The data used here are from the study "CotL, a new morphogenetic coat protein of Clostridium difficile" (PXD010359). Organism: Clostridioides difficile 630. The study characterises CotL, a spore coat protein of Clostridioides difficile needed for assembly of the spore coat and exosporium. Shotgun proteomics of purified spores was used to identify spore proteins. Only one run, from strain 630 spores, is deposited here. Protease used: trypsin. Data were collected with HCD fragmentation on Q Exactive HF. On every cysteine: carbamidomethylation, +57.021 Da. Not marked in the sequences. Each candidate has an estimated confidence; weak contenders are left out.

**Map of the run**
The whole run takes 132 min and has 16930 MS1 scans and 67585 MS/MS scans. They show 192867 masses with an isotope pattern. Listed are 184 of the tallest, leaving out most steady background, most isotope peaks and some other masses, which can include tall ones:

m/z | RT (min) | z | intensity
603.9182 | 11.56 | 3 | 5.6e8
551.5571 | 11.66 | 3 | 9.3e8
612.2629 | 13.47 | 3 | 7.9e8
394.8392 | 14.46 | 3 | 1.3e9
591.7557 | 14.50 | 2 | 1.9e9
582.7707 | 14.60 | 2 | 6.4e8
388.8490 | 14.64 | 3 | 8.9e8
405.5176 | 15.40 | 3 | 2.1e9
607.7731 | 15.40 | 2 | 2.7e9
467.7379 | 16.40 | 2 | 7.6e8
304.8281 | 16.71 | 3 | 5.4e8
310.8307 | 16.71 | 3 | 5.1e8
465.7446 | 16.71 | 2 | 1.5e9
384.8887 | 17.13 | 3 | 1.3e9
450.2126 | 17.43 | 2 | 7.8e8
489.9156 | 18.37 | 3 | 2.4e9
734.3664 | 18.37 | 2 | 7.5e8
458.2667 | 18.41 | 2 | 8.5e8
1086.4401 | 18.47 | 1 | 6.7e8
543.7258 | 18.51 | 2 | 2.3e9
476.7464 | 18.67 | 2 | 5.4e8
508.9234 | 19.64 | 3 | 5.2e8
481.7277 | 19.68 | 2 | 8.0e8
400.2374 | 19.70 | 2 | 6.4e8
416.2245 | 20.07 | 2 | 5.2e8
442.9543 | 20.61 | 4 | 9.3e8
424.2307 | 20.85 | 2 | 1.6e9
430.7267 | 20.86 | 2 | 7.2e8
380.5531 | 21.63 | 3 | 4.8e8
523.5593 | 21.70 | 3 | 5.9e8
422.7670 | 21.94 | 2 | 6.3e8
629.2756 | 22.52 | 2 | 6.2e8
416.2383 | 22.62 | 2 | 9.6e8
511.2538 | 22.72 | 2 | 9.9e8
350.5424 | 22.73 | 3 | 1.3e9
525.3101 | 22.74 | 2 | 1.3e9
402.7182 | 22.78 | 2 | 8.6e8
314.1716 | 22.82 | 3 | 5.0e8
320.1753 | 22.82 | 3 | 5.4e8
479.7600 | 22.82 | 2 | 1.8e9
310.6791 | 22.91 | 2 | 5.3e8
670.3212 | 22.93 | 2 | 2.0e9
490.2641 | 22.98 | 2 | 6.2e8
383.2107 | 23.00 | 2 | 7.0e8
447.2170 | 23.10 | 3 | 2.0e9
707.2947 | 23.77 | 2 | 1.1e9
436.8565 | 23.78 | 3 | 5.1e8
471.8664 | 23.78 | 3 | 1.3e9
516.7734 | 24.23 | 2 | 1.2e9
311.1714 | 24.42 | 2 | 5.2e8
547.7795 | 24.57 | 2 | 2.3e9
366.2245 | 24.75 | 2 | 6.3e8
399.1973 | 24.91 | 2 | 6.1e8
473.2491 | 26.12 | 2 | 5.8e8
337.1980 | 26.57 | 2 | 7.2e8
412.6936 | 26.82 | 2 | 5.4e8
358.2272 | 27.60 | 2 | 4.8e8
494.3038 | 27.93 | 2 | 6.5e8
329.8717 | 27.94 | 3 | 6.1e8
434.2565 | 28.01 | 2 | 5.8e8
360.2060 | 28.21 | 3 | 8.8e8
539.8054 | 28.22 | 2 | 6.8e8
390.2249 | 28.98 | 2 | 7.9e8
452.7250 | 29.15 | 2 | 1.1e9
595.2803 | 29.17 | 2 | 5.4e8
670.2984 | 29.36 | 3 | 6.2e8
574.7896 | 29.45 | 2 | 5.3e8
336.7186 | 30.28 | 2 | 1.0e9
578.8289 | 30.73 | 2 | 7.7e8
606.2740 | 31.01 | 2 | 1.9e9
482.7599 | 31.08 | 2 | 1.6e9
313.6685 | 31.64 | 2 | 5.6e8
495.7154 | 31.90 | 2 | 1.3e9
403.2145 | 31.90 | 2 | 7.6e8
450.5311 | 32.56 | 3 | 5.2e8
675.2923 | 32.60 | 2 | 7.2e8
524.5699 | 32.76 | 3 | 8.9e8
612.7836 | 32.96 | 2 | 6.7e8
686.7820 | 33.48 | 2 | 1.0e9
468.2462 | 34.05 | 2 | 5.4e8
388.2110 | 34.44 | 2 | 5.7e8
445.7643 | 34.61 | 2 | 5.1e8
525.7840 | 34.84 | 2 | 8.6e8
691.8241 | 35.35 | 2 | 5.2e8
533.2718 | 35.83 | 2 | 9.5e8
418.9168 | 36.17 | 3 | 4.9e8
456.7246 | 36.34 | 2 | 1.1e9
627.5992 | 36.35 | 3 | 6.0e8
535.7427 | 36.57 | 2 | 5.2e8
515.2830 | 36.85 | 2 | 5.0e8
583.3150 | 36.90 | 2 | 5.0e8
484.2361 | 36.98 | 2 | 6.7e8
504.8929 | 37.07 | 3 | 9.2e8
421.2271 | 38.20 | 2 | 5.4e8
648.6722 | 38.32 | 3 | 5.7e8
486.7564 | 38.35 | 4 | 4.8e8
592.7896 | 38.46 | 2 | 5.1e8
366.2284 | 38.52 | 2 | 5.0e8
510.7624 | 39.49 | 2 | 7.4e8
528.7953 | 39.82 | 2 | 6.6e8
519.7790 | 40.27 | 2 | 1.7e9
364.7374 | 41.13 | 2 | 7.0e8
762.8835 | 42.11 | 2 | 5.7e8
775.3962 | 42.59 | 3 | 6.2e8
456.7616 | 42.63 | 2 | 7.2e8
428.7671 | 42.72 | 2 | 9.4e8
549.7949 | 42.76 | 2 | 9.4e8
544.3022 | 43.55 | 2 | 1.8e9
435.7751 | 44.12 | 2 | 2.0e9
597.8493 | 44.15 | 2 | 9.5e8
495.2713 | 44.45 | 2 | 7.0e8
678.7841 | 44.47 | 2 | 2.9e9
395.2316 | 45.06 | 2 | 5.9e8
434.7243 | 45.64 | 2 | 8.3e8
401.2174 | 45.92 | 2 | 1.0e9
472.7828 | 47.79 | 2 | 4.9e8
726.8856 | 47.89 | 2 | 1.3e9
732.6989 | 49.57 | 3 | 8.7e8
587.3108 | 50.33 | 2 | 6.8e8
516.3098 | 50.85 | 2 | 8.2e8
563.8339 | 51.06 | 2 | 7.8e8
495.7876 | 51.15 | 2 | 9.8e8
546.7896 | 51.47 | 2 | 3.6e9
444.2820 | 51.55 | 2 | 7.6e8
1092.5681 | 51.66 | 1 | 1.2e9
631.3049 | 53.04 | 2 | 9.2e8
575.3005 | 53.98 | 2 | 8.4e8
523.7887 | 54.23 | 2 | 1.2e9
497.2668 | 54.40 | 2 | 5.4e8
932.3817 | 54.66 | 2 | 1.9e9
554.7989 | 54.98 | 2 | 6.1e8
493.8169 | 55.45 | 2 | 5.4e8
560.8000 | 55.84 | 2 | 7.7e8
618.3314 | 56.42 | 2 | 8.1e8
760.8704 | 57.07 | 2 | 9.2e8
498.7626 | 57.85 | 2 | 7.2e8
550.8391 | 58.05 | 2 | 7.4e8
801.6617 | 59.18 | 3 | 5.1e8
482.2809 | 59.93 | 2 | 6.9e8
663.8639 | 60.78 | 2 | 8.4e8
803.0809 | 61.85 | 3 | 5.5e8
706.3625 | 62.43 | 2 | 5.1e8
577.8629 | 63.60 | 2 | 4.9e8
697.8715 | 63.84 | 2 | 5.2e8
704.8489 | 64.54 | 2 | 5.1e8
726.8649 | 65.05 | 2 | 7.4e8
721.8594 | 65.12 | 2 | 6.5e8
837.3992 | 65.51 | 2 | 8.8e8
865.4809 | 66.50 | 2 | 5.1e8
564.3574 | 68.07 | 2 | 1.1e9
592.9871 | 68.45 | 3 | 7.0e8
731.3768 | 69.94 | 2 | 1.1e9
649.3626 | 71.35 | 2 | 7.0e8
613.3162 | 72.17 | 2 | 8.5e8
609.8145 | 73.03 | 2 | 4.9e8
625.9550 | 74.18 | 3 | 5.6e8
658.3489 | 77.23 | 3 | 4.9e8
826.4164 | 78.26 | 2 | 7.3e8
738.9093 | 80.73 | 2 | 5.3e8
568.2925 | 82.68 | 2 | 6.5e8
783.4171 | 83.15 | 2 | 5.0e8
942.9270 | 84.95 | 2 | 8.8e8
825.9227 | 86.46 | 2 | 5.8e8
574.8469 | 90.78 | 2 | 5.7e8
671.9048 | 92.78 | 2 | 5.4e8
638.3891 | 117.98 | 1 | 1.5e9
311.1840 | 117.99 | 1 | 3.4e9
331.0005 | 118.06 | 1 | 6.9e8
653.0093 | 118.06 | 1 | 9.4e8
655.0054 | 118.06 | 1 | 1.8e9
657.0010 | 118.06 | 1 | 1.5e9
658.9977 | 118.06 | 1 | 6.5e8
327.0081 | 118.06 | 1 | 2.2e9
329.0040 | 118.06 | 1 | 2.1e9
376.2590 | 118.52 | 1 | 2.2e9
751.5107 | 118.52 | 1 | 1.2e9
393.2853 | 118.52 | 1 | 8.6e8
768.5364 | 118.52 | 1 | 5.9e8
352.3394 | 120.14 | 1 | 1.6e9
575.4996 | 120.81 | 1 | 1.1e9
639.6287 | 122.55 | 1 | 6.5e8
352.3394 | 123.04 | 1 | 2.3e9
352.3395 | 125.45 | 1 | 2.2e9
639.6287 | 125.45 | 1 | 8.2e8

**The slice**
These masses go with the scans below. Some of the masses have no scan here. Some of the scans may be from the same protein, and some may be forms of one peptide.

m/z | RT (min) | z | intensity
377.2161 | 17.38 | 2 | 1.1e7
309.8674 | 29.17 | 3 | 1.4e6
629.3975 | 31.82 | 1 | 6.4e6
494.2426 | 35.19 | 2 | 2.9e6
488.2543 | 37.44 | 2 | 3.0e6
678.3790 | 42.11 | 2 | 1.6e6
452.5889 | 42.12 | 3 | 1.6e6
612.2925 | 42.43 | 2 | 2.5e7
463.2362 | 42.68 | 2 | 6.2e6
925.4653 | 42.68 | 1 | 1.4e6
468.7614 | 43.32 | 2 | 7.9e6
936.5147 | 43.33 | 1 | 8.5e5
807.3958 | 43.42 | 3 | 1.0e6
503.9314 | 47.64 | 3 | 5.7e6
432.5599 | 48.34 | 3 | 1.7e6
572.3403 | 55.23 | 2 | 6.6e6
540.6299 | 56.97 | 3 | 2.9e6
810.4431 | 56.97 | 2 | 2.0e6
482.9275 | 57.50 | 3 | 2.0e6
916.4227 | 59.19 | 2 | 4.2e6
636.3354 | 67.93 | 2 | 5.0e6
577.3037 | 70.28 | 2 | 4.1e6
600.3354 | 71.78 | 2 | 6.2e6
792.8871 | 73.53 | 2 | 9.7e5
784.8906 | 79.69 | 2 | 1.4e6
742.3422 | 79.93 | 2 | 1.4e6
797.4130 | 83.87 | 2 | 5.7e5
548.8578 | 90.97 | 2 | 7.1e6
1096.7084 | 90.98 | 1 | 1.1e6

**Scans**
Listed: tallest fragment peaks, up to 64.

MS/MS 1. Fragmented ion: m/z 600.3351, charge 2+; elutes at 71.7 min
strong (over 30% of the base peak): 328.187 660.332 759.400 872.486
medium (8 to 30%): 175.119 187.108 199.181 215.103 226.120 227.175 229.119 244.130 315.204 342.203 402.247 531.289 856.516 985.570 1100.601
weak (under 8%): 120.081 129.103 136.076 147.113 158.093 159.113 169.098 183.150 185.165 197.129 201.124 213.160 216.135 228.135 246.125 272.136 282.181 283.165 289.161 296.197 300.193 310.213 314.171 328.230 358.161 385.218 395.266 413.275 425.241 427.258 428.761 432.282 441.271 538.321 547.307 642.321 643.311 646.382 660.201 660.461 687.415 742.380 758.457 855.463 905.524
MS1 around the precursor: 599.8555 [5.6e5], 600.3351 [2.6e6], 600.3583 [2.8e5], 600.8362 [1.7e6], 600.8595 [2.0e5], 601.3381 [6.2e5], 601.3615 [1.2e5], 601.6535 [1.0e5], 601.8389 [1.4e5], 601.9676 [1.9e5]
Match: VDLLVEELNR [confident, 99%]
Identified fragments: 158.09 y1-NH3 | 175.12 y1 | 185.17 internal-LV-CO | 187.11 a2 | 199.18 internal-LL-CO | 201.12 internal-DL-CO | 213.16 internal-LV | 215.10 b2 | 227.18 internal-LL | 228.14 internal-LN | 229.12 internal-DL | 272.14 y2-NH3 | 289.16 y2 | 300.19 a3 | 328.19 b3 | 342.20 internal-DLL | 358.16 internal-VEE | 385.22 y3-NH3 | 402.25 y3 | 413.28 a4 | 441.27 b4 | 531.29 y4 | 642.32 y5-H2O | 643.31 y5-NH3 | 660.33 y5 | 742.38 y6-NH3 | 759.40 y6 | 855.46 y7-NH3 | 872.49 y7 | 985.57 y8 | 1100.60 y9
Likely co-fragmented peptide: VSGVPIVDLATK (2+, m/z 599.85): 147.11 y1 | 244.13 b3 | 432.28 y4 | 547.31 y5 | 646.38 y6 | 856.52 y8

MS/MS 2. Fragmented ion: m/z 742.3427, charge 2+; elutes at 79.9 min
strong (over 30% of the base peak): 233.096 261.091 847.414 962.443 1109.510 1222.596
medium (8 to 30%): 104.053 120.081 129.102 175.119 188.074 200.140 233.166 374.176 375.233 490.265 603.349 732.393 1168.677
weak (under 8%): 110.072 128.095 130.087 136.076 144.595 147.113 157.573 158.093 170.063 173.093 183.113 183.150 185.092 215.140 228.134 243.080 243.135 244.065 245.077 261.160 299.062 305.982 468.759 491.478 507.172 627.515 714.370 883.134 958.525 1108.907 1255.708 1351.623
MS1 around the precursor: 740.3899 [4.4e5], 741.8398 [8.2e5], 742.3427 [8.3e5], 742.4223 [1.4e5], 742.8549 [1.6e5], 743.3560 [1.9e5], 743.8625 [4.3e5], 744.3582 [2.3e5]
Match: MELFDDEIDSIR selected as M+1 [confident, 99%]
Identified fragments: 104.05 immonium M | 120.08 immonium F | 158.09 y1-NH3 | 175.12 y1 | 215.14 internal-EL-CO | 233.10 a2 | 233.17 internal-LF-CO | 243.08 b2-H2O | 243.14 internal-EL | 245.08 internal-DE | 261.09 b2 | 261.16 internal-LF | 374.18 b3 | 375.23 y3 | 490.27 y4 | 507.17 internal-FDDE | 603.35 y5 | 714.37 y6-H2O | 732.39 y6 | 847.41 y7 | 962.44 y8 | 1109.51 y9 | 1222.60 y10 | 1351.62 y11

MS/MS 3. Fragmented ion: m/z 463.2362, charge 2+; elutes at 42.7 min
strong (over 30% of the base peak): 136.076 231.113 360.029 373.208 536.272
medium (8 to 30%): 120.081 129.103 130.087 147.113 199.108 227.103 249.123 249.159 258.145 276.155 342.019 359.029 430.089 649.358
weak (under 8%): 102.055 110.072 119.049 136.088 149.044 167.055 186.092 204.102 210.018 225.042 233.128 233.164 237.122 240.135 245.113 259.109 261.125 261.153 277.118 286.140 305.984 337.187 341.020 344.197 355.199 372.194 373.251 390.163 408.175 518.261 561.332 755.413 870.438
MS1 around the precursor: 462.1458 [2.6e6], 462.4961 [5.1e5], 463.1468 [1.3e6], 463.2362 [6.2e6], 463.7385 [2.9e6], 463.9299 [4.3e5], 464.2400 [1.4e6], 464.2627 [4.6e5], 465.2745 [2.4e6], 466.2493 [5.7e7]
Match: EFIYPEK [probable, 95%]
Identified fragments: 102.06 a1 | 120.08 immonium F | 129.10 y1-H2O | 130.09 y1-NH3 | 136.08 immonium Y | 147.11 y1 | 199.11 internal-PE-CO | 227.10 internal-PE | 233.13 internal-YP-CO | 249.12 a2 | 258.15 y2-H2O | 259.11 b2-H2O | 261.13 internal-YP | 276.16 y2 | 277.12 b2 | 355.20 y3-H2O | 372.19 b3-H2O | 373.21 y3 | 518.26 y4-H2O | 536.27 y4 | 649.36 y5

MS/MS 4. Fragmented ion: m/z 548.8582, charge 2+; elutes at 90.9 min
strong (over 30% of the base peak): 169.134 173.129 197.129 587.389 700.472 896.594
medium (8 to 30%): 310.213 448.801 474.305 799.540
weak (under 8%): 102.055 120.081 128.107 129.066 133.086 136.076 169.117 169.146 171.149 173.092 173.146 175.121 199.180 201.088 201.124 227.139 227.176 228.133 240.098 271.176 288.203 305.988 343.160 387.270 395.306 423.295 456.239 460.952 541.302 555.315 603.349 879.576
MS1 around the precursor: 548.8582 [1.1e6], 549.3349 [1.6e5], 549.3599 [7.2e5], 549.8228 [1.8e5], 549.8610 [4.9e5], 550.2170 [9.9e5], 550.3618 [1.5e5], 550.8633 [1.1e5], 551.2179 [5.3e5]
Match: SIPVLISVLR [confident, 99%]
Identified fragments: 169.13 internal-PV-CO | 173.13 a2 | 175.12 y1 | 197.13 internal-PV | 199.18 internal-LI-CO | 201.12 b2 | 227.18 internal-LI | 271.18 y2-NH3 | 288.20 y2 | 310.21 internal-IPV | 387.27 y3 | 423.30 internal-IPVL | 448.80 y8++ | 474.31 y4 | 587.39 y5 | 700.47 y6 | 799.54 y7 | 896.59 y8

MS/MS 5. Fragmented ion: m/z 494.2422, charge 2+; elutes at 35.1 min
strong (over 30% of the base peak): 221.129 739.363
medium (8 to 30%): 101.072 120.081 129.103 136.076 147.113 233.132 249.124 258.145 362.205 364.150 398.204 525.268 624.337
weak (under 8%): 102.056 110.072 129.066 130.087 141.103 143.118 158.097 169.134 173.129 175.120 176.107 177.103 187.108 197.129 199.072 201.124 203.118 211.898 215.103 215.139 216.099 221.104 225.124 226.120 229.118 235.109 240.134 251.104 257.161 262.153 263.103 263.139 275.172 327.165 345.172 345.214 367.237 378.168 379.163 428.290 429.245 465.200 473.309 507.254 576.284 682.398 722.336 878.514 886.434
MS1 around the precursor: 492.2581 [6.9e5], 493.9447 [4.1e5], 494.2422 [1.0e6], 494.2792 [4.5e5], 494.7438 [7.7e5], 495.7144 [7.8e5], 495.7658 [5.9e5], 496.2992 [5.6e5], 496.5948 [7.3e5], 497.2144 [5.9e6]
Match: TFDVYSQK [confident, 99%]
Identified fragments: 101.07 immonium Q | 120.08 immonium F | 129.10 y1-H2O | 130.09 y1-NH3 | 136.08 immonium Y | 147.11 y1 | 187.11 internal-DV-CO | 215.10 internal-DV | 216.10 internal-SQ | 221.13 a2 | 235.11 internal-FD-CO | 249.12 b2 | 251.10 internal-YS | 257.16 y2-H2O | 258.15 y2-NH3 | 263.10 internal-FD | 263.14 y4++ | 275.17 y2 | 362.21 y3 | 364.15 b3 | 378.17 internal-DVY | 379.16 internal-YSQ | 465.20 internal-DVYS | 507.25 y4-H2O | 525.27 y4 | 624.34 y5 | 722.34 y6-NH3 | 739.36 y6 | 886.43 y7

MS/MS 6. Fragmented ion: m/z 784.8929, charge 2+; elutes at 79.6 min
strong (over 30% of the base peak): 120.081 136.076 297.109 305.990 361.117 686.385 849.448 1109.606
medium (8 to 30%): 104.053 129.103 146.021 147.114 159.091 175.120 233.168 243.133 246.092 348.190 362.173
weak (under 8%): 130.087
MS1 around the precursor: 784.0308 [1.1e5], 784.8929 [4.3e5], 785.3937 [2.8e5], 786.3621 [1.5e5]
Match: MNDVFLYPLQNSK [confident, 99%]
Identified fragments: 104.05 immonium M | 120.08 immonium F | 129.10 y1-H2O | 130.09 y1-NH3 | 136.08 immonium Y | 147.11 y1 | 246.09 b2 | 348.19 y3 | 361.12 b3 | 362.17 internal-DVF | 686.39 y6 | 849.45 y7 | 1109.61 y9

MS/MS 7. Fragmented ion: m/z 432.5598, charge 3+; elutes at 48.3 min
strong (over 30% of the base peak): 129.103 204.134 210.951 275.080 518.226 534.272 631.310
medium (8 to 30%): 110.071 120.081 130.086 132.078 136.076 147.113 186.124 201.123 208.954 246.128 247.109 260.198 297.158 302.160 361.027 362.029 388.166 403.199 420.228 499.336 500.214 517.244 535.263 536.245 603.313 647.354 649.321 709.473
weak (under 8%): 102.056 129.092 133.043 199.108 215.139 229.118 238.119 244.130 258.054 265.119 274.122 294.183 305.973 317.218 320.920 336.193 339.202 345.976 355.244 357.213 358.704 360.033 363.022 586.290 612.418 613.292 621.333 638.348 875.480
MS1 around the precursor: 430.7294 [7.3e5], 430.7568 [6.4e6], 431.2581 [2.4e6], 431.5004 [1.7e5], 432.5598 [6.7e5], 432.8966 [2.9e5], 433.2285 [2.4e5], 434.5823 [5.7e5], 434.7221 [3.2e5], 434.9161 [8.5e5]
Match: EYKDIINCIK [confident, 99%]
Identified fragments: 102.06 a1 | 129.10 y1-H2O | 130.09 y1-NH3 | 133.04 immonium C(cam) | 136.08 immonium Y | 147.11 y1 | 201.12 internal-DI-CO | 229.12 internal-DI | 244.13 internal-KD | 246.13 internal-CI-CO | 260.20 y2 | 265.12 a2 | 274.12 internal-CI | 275.08 internal-NC | 357.21 internal-KDI | 388.17 internal-INC | 403.20 b3-H2O | 420.23 y3 | 517.24 y4-NH3 | 518.23 b4-H2O | 534.27 y4 | 631.31 b5-H2O | 647.35 y5 | 649.32 b5

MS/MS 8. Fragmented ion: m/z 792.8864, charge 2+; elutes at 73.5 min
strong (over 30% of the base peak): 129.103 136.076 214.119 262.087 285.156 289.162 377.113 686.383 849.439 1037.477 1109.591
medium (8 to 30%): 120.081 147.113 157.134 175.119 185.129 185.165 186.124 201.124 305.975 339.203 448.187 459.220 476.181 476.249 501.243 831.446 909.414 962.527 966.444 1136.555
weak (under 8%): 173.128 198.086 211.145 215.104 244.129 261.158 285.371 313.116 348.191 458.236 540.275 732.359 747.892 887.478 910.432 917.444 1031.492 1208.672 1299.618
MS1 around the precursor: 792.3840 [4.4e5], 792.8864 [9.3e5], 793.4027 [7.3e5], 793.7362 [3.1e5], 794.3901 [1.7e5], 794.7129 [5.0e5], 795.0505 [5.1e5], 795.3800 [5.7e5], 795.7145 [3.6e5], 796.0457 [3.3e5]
Relative to scan 6, this peptide measures about 15.99 Da heavier. Recurring here: that scan's y1, y3, y6, y7 and y9. Moved by the same mass: scan 6's b2 to 262.09, b3 to 377.11.
Match: M(ox)NDVFLYPLQNSK [confident, 99%]
Identified fragments: 120.08 immonium F | 129.10 y1-H2O | 136.08 immonium Y | 147.11 y1 | 198.09 b2-CH4SO | 211.15 internal-PL | 215.10 internal-DV | 261.16 internal-FL | 262.09 b2 | 313.12 b3-CH4SO | 339.20 internal-PLQ | 348.19 y3 | 377.11 b3 | 448.19 a4 | 458.24 y4-H2O | 459.22 y4-NH3 | 476.18 b4 | 476.25 y4 | 540.28 internal-PLQNS | 686.38 y6 | 831.45 y7-H2O | 849.44 y7 | 962.53 y8 | 1109.59 y9 | 1208.67 y10

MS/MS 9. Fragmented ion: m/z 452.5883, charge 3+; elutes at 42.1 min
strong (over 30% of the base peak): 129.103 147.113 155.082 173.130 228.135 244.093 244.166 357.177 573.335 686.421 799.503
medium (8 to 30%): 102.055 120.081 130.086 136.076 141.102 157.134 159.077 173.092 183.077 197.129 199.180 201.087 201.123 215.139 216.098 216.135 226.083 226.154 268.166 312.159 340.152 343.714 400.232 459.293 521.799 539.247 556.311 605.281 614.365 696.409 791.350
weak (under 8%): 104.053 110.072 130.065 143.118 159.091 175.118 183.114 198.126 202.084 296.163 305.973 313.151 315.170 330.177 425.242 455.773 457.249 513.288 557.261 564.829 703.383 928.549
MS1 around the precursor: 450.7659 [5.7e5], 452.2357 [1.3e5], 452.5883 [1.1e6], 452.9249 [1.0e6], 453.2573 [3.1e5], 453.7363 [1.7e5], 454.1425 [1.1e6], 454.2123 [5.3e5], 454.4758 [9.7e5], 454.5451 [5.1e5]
Match: EAINEIINSKPK [confident, 99%]
Identified fragments: 102.06 a1 | 129.10 y1-H2O | 130.09 y1-NH3 | 147.11 y1 | 173.09 a2 | 183.08 b2-H2O | 198.13 internal-SK-H2O | 201.09 b2 | 202.08 internal-NS | 216.10 internal-NE-CO | 216.14 internal-SK | 226.08 internal-NE-H2O | 226.15 y2-H2O | 228.14 internal-IN | 244.09 internal-NE | 244.17 y2 | 296.16 b3-H2O | 330.18 internal-NSK | 343.71 y6++ | 357.18 internal-INE | 455.77 y8-H2O++ | 459.29 y4 | 513.29 y9-NH3++ | 521.80 y9++ | 539.25 b5-H2O | 556.31 y5-NH3 | 557.26 b5 | 573.34 y5 | 686.42 y6 | 799.50 y7 | 928.55 y8

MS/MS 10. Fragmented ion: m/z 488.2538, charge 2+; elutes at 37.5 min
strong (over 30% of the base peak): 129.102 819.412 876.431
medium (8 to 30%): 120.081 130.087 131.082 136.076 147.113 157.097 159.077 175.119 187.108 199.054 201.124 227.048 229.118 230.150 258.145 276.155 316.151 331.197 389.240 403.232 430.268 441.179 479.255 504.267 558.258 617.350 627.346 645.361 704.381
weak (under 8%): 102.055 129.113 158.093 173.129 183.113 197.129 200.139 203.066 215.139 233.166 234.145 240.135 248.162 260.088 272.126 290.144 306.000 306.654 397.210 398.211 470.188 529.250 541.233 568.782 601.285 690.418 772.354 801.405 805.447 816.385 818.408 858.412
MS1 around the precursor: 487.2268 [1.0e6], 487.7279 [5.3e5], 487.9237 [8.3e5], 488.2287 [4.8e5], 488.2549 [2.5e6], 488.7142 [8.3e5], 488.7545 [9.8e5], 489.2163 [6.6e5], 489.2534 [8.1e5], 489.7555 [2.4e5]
Match: VGDSLDLEK [confident, 99%]
Identified fragments: 102.06 immonium E | 129.10 a2 | 130.09 y1-NH3 | 147.11 y1 | 157.10 b2 | 173.13 internal-SL-CO | 183.11 internal-SL-H2O | 201.12 internal-SL | 203.07 internal-DS | 229.12 internal-LD | 258.15 y2-H2O | 260.09 internal-GDS | 272.13 b3 | 276.16 y2 | 316.15 internal-DSL | 389.24 y3 | 479.26 precursor-H2O++ | 504.27 y4 | 617.35 y5 | 704.38 y6 | 801.41 y7-H2O | 819.41 y7 | 858.41 y8-H2O | 876.43 y8

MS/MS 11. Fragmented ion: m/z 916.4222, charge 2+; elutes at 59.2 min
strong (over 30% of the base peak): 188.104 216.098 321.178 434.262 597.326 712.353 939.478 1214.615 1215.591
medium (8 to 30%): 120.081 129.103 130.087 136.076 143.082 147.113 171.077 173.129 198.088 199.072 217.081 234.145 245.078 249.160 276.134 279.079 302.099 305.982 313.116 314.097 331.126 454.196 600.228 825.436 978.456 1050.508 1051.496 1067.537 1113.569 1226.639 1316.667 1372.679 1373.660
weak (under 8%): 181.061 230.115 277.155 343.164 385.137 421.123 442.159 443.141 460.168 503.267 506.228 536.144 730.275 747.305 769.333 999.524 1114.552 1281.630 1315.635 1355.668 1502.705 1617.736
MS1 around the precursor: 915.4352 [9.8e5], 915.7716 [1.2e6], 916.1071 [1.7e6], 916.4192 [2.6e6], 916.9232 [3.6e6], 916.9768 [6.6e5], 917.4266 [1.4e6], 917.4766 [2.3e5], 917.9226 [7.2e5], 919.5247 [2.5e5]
Match: NTDEGTFQNIDYISSK [confident, 99%]
Identified fragments: 120.08 immonium F | 129.10 y1-H2O | 130.09 y1-NH3 | 136.08 immonium Y | 147.11 y1 | 188.10 a2 | 198.09 b2-H2O | 199.07 b2-NH3 | 216.10 b2 | 217.08 internal-TD | 234.15 y2 | 245.08 internal-DE | 249.16 internal-YI-CO | 276.13 internal-FQ | 277.16 internal-YI | 302.10 internal-DEG | 313.12 b3-H2O | 314.10 b3-NH3 | 321.18 y3 | 331.13 b3 | 343.16 internal-NID | 434.26 y4 | 442.16 b4-H2O | 443.14 b4-NH3 | 460.17 b4 | 506.23 internal-NIDY | 597.33 y5 | 600.23 b6-H2O | 712.35 y6 | 825.44 y7 | 939.48 y8 | 1050.51 y9-NH3 | 1067.54 y9 | 1214.62 y10 | 1372.68 y12

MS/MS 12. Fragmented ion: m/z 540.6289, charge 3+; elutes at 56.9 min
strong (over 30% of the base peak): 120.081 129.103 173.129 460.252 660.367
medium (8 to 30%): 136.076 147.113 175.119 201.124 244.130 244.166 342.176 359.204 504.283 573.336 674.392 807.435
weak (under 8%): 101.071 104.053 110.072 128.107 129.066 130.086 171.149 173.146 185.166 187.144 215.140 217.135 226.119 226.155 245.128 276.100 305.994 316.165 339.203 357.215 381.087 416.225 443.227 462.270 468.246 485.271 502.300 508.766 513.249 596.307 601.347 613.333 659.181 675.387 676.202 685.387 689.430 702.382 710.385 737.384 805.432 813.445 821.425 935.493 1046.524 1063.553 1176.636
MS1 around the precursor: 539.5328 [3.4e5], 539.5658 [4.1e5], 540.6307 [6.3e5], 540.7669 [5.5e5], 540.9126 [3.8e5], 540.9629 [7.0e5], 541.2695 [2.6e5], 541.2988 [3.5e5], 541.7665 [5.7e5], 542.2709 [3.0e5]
Match: SIDKLQQFSITPSR [confident, 99%]
Identified fragments: 101.07 immonium Q | 120.08 immonium F | 173.13 a2 | 175.12 y1 | 187.14 internal-IT-CO | 201.12 b2 | 215.14 internal-IT | 244.13 internal-DK | 342.18 y3-NH3 | 357.22 internal-IDK | 359.20 y3 | 443.23 y4-NH3 | 460.25 y4 | 468.25 y8++ | 485.27 internal-DKLQ | 573.34 y5 | 660.37 y6 | 685.39 b6 | 710.39 y12++ | 807.44 y7 | 813.45 b7 | 935.49 y8 | 1046.52 y9-NH3 | 1063.55 y9 | 1176.64 y10

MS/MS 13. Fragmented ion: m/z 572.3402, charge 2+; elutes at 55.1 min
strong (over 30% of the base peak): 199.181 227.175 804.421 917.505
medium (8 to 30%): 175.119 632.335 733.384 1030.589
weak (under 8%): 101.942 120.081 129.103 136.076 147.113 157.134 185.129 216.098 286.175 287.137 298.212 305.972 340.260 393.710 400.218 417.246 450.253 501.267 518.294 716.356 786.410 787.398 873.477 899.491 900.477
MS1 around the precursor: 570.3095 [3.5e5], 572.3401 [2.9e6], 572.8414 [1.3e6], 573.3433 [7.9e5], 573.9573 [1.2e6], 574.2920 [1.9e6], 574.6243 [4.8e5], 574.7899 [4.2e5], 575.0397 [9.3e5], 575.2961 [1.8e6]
Match: IILATNTLER [confident, 99%]
Identified fragments: 157.13 internal-LA-CO | 175.12 y1 | 185.13 internal-LA | 199.18 a2 | 216.10 internal-TN | 227.18 b2 | 286.18 internal-LAT | 287.14 y2-NH3 | 298.21 internal-ILA | 340.26 b3 | 393.71 y7-H2O++ | 400.22 y3-NH3 | 417.25 y3 | 450.25 y8-H2O++ | 501.27 y4-NH3 | 518.29 y4 | 632.34 y5 | 716.36 y6-NH3 | 733.38 y6 | 786.41 y7-H2O | 787.40 y7-NH3 | 804.42 y7 | 899.49 y8-H2O | 900.48 y8-NH3 | 917.51 y8 | 1030.59 y9

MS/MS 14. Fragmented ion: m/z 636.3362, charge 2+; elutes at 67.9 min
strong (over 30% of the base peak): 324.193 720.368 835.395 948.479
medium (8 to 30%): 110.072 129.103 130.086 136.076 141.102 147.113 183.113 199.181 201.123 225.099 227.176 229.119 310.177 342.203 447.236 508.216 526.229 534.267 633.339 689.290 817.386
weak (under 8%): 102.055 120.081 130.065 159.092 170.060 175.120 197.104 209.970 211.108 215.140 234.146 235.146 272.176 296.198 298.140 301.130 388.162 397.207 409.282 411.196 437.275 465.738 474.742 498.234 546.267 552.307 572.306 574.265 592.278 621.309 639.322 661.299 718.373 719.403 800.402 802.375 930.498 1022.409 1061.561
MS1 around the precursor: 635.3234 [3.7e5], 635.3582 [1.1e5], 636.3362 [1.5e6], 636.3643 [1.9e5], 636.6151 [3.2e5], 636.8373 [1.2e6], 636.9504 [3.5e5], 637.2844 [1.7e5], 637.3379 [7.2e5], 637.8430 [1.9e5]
Match: (pyro)-QVLLDSVSHYK [confident, 99%]
Identified fragments: 110.07 immonium H | 129.10 y1-H2O | 130.09 y1-NH3 | 136.08 immonium Y | 147.11 y1 | 183.11 a2 | 197.10 internal-SH-CO | 199.18 internal-LL-CO | 201.12 internal-LD-CO | 211.11 b2 | 225.10 internal-SH | 227.18 internal-LL | 229.12 internal-LD | 296.20 a3 | 301.13 internal-HY | 310.18 y2 | 324.19 b3 | 342.20 internal-LLD | 388.16 internal-SHY | 409.28 a4 | 411.20 internal-SVSH | 437.28 b4 | 447.24 y3 | 465.74 y8-H2O++ | 474.74 y8++ | 534.27 y4 | 552.31 b5 | 572.31 y10-NH3++ | 633.34 y5 | 720.37 y6 | 817.39 y7-H2O | 835.40 y7 | 948.48 y8 | 1061.56 y9

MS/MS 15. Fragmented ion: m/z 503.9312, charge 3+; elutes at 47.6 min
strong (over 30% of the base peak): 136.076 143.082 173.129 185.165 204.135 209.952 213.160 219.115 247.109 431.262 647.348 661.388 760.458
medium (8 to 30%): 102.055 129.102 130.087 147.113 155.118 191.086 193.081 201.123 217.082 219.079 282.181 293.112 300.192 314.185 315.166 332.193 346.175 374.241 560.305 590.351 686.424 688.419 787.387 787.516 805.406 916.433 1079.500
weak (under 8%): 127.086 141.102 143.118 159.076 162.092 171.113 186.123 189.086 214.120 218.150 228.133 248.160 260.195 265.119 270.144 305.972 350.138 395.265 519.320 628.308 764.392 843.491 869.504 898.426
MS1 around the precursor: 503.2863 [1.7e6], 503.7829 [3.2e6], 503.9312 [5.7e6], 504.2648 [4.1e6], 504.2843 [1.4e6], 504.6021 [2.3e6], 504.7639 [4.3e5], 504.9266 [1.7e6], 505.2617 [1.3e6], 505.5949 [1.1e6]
Match: no peptide assigned

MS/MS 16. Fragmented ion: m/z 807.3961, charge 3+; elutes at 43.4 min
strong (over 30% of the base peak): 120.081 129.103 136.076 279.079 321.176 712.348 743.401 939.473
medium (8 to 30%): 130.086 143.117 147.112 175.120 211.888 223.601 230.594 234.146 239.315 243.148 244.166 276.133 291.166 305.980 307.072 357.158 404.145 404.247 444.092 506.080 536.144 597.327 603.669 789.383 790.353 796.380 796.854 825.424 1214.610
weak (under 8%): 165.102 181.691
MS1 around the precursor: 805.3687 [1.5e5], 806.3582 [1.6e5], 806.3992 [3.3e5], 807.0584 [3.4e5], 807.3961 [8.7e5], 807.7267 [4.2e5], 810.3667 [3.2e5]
Match: KETTKNTDEGTFQNIDYISSK selected as M+1 [probable, 90%]
Identified fragments: 120.08 immonium F | 129.10 y1-H2O | 130.09 y1-NH3 | 136.08 immonium Y | 147.11 y1 | 234.15 y2 | 276.13 internal-FQ | 321.18 y3 | 597.33 y5 | 712.35 y6 | 825.42 y7 | 939.47 y8 | 1214.61 y10

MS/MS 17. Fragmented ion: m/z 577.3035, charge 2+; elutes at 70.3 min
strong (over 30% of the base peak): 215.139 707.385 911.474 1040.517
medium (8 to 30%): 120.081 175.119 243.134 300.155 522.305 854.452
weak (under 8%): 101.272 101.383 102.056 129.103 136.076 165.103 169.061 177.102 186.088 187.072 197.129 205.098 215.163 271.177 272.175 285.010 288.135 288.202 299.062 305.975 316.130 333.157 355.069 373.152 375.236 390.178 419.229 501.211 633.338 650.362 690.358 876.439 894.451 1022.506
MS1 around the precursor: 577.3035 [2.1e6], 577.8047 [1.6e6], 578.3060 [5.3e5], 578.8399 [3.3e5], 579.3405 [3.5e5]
Match: IEGFGQFSIR [confident, 99%]
Identified fragments: 102.06 immonium E | 120.08 immonium F | 169.06 internal-EG-H2O | 175.12 y1 | 177.10 internal-GF-CO | 186.09 internal-GQ | 187.07 internal-EG | 205.10 internal-GF | 215.14 a2 | 243.13 b2 | 271.18 y2-NH3 | 288.20 y2 | 300.16 b3 | 333.16 internal-FGQ | 375.24 y3 | 390.18 internal-GFGQ | 522.31 y4 | 633.34 y5-NH3 | 650.36 y5 | 690.36 y6-NH3 | 707.39 y6 | 854.45 y7 | 894.45 y8-NH3 | 911.47 y8 | 1022.51 y9-H2O | 1040.52 y9

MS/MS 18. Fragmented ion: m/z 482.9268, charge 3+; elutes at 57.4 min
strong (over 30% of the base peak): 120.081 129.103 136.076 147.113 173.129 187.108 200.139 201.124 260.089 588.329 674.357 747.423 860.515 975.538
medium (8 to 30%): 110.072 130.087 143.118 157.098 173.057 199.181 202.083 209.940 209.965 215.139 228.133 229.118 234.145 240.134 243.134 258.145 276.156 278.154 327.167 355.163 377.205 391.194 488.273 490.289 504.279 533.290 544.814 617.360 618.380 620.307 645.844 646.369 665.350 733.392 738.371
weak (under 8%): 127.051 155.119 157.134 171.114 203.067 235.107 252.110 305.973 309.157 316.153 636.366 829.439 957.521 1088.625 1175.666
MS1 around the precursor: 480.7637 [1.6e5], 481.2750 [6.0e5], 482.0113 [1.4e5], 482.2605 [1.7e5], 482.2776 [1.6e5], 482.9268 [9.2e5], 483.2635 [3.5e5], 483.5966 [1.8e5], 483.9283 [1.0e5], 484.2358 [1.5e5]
Compared with scan 10, this peptide measures about 471.27 Da heavier. Recurring here: scan 10's b2, y1 and y2. Moved by the same mass: scan 10's y3 to 860.52 (y7 here), y4 to 975.54 (y8 here), y5 to 1088.63 (y9 here), y6 to 1175.67 (y10 here).
Match: VGDSLDLEKLTEK [confident, 99%]
Identified fragments: 129.10 a2 | 130.09 y1-NH3 | 147.11 y1 | 157.10 b2 | 173.06 internal-GD | 173.13 internal-SL-CO | 201.12 internal-SL | 203.07 internal-DS | 215.14 internal-LT | 229.12 internal-LD | 243.13 internal-LE | 258.15 y2-H2O | 260.09 internal-GDS | 276.16 y2 | 316.15 internal-DSL | 377.21 y3 | 488.27 y8++ | 490.29 y4 | 544.81 y9++ | 588.33 y10++ | 618.38 y5 | 645.84 y11++ | 665.35 y12-H2O++ | 674.36 y12++ | 747.42 y6 | 860.52 y7 | 957.52 y8-H2O | 975.54 y8 | 1088.63 y9 | 1175.67 y10

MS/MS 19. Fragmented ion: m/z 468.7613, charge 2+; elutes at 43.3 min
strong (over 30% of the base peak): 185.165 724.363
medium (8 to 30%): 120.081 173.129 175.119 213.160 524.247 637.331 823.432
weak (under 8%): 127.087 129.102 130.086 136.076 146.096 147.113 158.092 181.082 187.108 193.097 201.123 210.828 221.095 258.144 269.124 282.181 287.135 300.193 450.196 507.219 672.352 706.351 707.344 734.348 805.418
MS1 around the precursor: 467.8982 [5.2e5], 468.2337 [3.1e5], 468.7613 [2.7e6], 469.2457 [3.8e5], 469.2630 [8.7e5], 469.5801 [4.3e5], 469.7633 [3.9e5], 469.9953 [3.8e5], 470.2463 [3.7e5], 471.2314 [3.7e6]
Match: LVSLGYER [confident, 99%]
Identified fragments: 136.08 immonium Y | 158.09 y1-NH3 | 173.13 internal-SL-CO | 175.12 y1 | 185.17 a2 | 187.11 internal-VS | 201.12 internal-SL | 213.16 b2 | 258.14 internal-SLG | 282.18 b3-H2O | 287.14 y2-NH3 | 300.19 b3 | 450.20 y3-NH3 | 507.22 y4-NH3 | 524.25 y4 | 637.33 y5 | 706.35 y6-H2O | 724.36 y6 | 805.42 y7-H2O | 823.43 y7

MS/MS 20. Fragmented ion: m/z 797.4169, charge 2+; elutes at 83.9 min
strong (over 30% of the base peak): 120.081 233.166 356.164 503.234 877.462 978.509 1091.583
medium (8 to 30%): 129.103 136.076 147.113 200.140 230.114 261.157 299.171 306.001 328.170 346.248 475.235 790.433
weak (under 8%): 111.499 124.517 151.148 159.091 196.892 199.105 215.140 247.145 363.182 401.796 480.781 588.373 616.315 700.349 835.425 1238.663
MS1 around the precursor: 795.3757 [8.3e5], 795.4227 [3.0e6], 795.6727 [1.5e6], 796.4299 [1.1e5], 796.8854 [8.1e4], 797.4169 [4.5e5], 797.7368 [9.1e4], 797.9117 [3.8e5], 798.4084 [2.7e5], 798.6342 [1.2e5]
Match: (pyro)-QMIFITSSDLEAKK [confident, 99%]
Identified fragments: 120.08 immonium F | 129.10 y1-H2O | 147.11 y1 | 200.14 internal-AK | 215.14 internal-IT | 328.17 a3 | 346.25 y3 | 356.16 b3 | 475.24 a4 | 503.23 b4 | 588.37 y5 | 616.32 b5 | 790.43 y7 | 877.46 y8 | 978.51 y9 | 1091.58 y10 | 1238.66 y11

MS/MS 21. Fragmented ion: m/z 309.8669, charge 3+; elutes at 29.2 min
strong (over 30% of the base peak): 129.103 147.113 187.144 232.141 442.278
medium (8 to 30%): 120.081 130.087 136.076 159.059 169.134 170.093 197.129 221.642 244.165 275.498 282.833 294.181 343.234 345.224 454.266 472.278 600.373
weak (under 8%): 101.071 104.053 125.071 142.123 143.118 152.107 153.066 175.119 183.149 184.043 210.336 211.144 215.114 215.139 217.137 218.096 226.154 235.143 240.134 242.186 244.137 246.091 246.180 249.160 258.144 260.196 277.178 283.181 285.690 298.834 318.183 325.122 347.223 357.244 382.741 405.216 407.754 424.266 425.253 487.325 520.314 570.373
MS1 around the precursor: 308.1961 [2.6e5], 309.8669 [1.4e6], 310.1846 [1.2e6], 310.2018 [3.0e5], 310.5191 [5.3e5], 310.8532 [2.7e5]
Match: LTIKEPVK [confident, 99%]
Identified fragments: 129.10 y1-H2O | 130.09 y1-NH3 | 147.11 y1 | 187.14 a2 | 197.13 b2-H2O | 215.14 b2 | 246.18 y2 | 343.23 y3 | 407.75 y7++ | 454.27 y4-H2O | 472.28 y4 | 600.37 y5

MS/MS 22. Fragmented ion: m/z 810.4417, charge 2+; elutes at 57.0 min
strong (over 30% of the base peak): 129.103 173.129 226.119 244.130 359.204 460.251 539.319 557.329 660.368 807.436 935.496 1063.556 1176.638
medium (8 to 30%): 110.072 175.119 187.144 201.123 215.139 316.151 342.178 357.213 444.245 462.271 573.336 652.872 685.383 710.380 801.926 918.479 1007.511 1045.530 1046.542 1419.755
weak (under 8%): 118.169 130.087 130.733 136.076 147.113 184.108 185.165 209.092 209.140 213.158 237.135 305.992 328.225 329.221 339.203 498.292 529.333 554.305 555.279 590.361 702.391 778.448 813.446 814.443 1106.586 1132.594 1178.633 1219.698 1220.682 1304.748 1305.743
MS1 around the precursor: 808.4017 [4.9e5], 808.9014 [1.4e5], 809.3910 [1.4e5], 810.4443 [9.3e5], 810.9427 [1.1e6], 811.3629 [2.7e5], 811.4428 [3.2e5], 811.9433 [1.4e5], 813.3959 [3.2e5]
The same neutral mass as scan 12, at another charge and at about the same time. Shared peaks include scan 12's y4, y5, y6, y7, y8, y9, y10 and y12++.
Match: SIDKLQQFSITPSR [confident, 99%]
Identified fragments: 173.13 a2 | 175.12 y1 | 187.14 internal-IT-CO | 201.12 b2 | 215.14 internal-IT | 244.13 internal-DK | 316.15 b3 | 342.18 y3-NH3 | 357.21 internal-IDK | 359.20 y3 | 444.25 b4 | 460.25 y4 | 529.33 a5 | 539.32 b5-H2O | 557.33 b5 | 573.34 y5 | 652.87 y11++ | 660.37 y6 | 685.38 b6 | 710.38 y12++ | 801.93 precursor-NH3++ | 807.44 y7 | 813.45 b7 | 814.44 b7 isotope | 935.50 y8 | 1063.56 y9 | 1176.64 y10 | 1419.76 y12

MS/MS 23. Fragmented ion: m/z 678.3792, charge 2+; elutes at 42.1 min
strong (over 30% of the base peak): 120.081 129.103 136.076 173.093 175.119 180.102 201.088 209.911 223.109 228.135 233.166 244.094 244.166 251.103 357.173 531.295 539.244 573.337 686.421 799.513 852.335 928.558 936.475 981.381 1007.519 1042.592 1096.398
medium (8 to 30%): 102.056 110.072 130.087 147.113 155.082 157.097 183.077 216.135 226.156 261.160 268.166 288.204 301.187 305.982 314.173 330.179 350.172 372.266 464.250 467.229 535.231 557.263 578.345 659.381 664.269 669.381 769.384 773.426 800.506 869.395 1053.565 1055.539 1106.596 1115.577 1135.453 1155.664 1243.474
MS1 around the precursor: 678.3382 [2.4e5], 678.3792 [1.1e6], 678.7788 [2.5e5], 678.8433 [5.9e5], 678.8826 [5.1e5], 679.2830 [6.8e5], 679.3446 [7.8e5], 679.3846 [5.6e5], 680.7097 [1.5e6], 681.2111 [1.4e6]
Same neutral mass as scan 9, at another charge and at about the same time. The peaks in common include that scan's b2, b5, y1, y2, y5, y6, y7 and y8.
Match: EAINEIINSKPK [confident, 99%]
Identified fragments: 102.06 a1 | 129.10 y1-H2O | 130.09 y1-NH3 | 147.11 y1 | 173.09 a2 | 183.08 b2-H2O | 201.09 b2 | 226.16 y2-H2O | 244.17 y2 | 314.17 b3 | 330.18 internal-NSK | 372.27 y3 | 539.24 b5-H2O | 557.26 b5 | 573.34 y5 | 578.35 y10++ | 669.38 precursor-H2O++ | 686.42 y6 | 799.51 y7 | 928.56 y8 | 1042.59 y9 | 1155.66 y10
Likely co-fragmented peptide: SYVAGTNSIYGPK (2+, m/z 678.84): 251.10 b2 | 301.19 y3 | 350.17 b3 | 464.25 y4 | 936.48 y9 | 1007.52 y10

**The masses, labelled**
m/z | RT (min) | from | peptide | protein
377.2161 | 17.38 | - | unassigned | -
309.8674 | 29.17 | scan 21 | LTIKEPVK | Lipid kinase (Q188C7)
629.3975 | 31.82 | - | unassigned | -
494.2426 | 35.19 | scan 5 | TFDVYSQK | mfd
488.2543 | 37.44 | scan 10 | VGDSLDLEK | mfd
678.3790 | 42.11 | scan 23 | EAINEIINSKPK | Lipid kinase (Q188C7)
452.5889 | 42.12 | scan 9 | EAINEIINSKPK | Lipid kinase (Q188C7)
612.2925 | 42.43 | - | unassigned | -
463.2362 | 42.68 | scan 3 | EFIYPEK | mfd
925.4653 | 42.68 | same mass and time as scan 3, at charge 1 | EFIYPEK | mfd
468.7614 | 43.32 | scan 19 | LVSLGYER | mfd
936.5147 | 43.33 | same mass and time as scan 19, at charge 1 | LVSLGYER | mfd
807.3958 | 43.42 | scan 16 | KETTKNTDEGTFQNIDYISSK selected as M+1 | mfd
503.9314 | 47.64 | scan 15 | unassigned | -
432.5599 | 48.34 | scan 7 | EYKDIINCIK | mfd
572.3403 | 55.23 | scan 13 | IILATNTLER | mfd
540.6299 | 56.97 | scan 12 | SIDKLQQFSITPSR | mfd
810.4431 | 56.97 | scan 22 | SIDKLQQFSITPSR | mfd
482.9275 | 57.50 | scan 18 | VGDSLDLEKLTEK | mfd
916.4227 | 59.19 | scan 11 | NTDEGTFQNIDYISSK | mfd
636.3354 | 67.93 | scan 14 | (pyro)-QVLLDSVSHYK | mfd
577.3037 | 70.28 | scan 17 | IEGFGQFSIR | mfd
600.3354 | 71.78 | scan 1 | VDLLVEELNR | mfd
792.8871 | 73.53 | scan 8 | M(ox)NDVFLYPLQNSK | mfd
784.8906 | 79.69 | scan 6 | MNDVFLYPLQNSK | mfd
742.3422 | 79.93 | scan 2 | MELFDDEIDSIR selected as M+1 | mfd
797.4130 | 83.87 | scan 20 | (pyro)-QMIFITSSDLEAKK | mfd
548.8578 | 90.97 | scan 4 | SIPVLISVLR | Lipid kinase (Q188C7)
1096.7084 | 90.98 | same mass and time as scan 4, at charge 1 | SIPVLISVLR | Lipid kinase (Q188C7)

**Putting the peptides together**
- Scans 1, 2, 3, 5, 6, 7, 8, 10, 11, 12, 13, 14, 16, 17, 18, 19, 20 and 22: 16 peptides of Transcription-repair-coupling factor (mfd, Q181A0). These scans cover residues 1-23, 53-66, 133-164, 168-177, 194-234, 244-264, 383-392 and 400-409 of its 1128 residues.
- Scans 4, 9, 21 and 23: 3 peptides of Lipid kinase (CD630_20600, Q188C7). These scans cover residues 40-47, 108-119 and 229-238 of its 299 residues.